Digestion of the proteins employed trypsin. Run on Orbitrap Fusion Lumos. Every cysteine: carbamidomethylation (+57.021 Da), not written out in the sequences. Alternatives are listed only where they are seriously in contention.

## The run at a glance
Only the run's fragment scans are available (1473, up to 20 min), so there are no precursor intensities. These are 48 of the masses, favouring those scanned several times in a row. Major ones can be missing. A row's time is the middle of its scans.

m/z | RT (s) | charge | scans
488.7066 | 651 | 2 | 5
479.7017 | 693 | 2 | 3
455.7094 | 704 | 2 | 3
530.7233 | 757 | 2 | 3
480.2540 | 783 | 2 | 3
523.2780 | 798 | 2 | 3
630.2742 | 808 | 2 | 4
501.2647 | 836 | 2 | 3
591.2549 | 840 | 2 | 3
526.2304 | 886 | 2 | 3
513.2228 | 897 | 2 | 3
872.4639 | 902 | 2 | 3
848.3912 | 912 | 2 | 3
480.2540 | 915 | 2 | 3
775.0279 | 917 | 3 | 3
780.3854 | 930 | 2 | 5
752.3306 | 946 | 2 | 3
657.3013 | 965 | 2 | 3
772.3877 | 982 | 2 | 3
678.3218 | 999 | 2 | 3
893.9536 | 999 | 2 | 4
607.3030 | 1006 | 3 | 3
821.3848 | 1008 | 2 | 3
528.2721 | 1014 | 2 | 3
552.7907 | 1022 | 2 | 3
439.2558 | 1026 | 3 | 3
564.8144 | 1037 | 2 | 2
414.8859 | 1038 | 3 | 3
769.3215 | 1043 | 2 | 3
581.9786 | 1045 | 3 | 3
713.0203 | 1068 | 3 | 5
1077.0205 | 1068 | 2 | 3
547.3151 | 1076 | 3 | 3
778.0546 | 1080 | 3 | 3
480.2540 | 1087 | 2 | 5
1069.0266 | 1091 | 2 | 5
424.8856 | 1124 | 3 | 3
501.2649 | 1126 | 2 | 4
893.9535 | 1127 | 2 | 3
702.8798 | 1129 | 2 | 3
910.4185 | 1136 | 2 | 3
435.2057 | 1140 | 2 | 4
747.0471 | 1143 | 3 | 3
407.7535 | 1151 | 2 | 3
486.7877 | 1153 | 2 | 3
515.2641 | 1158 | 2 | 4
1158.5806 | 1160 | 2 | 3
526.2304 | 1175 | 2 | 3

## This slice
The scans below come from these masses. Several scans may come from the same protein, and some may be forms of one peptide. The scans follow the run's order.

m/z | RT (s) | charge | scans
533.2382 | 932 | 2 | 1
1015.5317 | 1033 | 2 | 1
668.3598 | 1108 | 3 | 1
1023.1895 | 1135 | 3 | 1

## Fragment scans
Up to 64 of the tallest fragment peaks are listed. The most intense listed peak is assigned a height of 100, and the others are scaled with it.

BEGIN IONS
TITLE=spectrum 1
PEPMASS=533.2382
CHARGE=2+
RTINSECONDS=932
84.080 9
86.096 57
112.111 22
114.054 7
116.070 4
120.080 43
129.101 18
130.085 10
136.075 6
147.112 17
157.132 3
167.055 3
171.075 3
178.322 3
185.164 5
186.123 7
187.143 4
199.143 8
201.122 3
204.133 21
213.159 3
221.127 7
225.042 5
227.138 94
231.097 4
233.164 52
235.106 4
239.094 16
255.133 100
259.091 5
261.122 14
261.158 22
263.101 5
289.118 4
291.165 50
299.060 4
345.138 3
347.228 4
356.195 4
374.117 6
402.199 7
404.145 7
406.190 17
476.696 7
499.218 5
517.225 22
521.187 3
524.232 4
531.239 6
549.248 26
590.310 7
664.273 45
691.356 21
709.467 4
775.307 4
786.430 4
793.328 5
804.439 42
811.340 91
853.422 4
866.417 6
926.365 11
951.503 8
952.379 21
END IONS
Assignment: unknown

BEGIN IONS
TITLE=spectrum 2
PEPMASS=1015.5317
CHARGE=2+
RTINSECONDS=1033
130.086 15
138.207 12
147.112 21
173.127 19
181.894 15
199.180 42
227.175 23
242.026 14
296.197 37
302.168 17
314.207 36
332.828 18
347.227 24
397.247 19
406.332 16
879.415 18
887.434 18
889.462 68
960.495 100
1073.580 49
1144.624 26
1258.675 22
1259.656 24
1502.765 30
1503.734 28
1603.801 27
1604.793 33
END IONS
Assignment: LISLTDENALAGNEELTVK [99%]
Peak identities: 147.112 [y1] | 347.227 [y3] | 889.462 [y8] | 960.495 [y9] | 1073.580 [y10] | 1144.624 [y11] | 1258.675 [y12] | 1603.801 [y15] | 227.175 [b2] | 314.207 [b3] | 130.086 [y1-NH3] | 296.197 [b3-H2O] | 199.180 [a2] | 302.168 [SLT internal] | 1604.793 [y15 13C]

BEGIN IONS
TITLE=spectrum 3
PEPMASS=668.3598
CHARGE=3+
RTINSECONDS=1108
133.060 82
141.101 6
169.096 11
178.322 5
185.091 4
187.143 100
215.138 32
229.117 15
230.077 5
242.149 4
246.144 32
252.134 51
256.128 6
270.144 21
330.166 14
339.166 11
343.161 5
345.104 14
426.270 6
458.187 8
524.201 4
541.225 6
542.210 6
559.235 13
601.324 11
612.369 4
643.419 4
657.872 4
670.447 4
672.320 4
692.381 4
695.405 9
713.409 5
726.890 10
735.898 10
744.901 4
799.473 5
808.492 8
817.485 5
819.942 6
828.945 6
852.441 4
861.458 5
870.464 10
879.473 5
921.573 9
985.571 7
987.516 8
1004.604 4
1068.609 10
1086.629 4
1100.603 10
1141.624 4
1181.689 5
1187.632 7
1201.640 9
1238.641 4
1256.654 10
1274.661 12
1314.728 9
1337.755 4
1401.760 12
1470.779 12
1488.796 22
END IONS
Assignment: TLDNDIM(+15.99)LIKLSSPVTLN [85%] / TLDNDIMLIKLSSP(+15.99)VTLN [5%]
The doubt is over which residue is modified.
Peak identities (top candidate): 133.060 [y1] | 246.144 [y2] | 215.138 [b2] | 330.166 [b3] | 559.235 [b5] | 672.320 [b6] | 828.945 [b15²⁺] | 879.473 [b16²⁺] | 229.117 [y2-NH3] | 1314.728 [y12-NH3] | 657.872 [y12-NH3²⁺] | 541.225 [b5-H2O] | 542.210 [b5-NH3] | 819.942 [b15-H2O²⁺] | 870.464 [b16-H2O²⁺] | 187.143 [a2] | 185.091 [SP internal] | 230.077 [DN internal] | 343.161 [LDN internal] | 345.104 [DND internal] | 458.187 [LDND internal]

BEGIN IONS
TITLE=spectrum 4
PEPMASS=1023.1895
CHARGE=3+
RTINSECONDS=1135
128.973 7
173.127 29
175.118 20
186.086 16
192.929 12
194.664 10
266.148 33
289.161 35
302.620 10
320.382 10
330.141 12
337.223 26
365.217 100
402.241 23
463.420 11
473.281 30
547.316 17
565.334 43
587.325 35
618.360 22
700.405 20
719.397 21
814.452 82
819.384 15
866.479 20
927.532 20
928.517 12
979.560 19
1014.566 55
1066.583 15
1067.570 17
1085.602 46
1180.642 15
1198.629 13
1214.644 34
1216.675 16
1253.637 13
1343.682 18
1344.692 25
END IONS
Assignment: TVPPAVPGVTFLSGGQSEEEASLNLNAINR [99%]
Peak identities: 175.118 [y1] | 289.161 [y2] | 402.241 [y3] | 473.281 [y4] | 587.325 [y5] | 700.405 [y6] | 814.452 [y7] | 927.532 [y8] | 1014.566 [y9] | 1085.602 [y10] | 1214.644 [y11] | 1343.682 [y12] | 565.334 [b6] | 719.397 [b8] | 1066.583 [b11] | 547.316 [b6-H2O] | 173.127 [a2] | 186.086 [GQ internal] | 266.148 [PPA internal] | 330.141 [SGGQ internal] | 365.217 [VPPA internal] | 1344.692 [y12 13C]

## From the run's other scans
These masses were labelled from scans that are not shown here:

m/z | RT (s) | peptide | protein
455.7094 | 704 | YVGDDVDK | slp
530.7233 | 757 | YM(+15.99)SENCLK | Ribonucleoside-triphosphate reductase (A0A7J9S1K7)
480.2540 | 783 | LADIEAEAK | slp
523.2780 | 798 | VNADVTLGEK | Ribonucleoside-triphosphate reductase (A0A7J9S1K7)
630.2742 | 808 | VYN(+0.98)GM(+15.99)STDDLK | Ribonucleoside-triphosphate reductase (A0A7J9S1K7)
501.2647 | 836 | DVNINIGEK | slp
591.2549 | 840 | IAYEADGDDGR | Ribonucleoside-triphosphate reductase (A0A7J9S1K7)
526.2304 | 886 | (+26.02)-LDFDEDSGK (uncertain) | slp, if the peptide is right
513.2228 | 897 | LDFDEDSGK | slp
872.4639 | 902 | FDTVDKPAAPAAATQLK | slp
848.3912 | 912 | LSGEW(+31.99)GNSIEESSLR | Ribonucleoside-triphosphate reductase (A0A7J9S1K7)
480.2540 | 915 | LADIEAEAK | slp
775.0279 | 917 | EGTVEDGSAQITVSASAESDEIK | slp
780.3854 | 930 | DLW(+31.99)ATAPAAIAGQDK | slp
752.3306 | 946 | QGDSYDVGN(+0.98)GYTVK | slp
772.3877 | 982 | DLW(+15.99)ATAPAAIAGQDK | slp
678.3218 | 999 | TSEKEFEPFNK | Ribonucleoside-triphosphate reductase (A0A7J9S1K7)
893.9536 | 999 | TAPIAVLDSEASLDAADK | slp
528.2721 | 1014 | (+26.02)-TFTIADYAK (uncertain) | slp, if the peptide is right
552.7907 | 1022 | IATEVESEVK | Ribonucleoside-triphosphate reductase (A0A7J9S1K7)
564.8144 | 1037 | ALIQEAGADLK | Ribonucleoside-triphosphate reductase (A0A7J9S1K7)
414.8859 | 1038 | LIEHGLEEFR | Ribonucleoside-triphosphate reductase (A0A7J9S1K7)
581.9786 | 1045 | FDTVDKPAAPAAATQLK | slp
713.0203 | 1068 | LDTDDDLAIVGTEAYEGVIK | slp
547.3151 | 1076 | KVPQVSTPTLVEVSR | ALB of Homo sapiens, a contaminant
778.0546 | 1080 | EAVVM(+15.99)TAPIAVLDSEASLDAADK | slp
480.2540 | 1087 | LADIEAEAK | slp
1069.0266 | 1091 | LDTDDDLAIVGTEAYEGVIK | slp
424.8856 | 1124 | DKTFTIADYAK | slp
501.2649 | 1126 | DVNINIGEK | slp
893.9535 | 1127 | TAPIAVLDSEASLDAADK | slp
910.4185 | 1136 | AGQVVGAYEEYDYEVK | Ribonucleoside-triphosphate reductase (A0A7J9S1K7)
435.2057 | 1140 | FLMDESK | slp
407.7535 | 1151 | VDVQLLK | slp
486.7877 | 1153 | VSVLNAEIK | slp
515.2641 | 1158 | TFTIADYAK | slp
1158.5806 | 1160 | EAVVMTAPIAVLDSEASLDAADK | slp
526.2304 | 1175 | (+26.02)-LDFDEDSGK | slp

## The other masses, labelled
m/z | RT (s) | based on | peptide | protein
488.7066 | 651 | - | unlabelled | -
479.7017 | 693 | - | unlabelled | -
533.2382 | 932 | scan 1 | unlabelled | -
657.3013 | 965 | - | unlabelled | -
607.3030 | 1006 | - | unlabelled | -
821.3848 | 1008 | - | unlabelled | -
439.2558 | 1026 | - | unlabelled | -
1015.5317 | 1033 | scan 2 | LISLTDENALAGNEELTVK | -
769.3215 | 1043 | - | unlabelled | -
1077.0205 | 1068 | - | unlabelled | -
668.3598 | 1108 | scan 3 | TLDNDIM(+15.99)LIKLSSPVTLN (site uncertain) | -
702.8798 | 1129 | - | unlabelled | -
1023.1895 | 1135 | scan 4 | TVPPAVPGVTFLSGGQSEEEASLNLNAINR | -
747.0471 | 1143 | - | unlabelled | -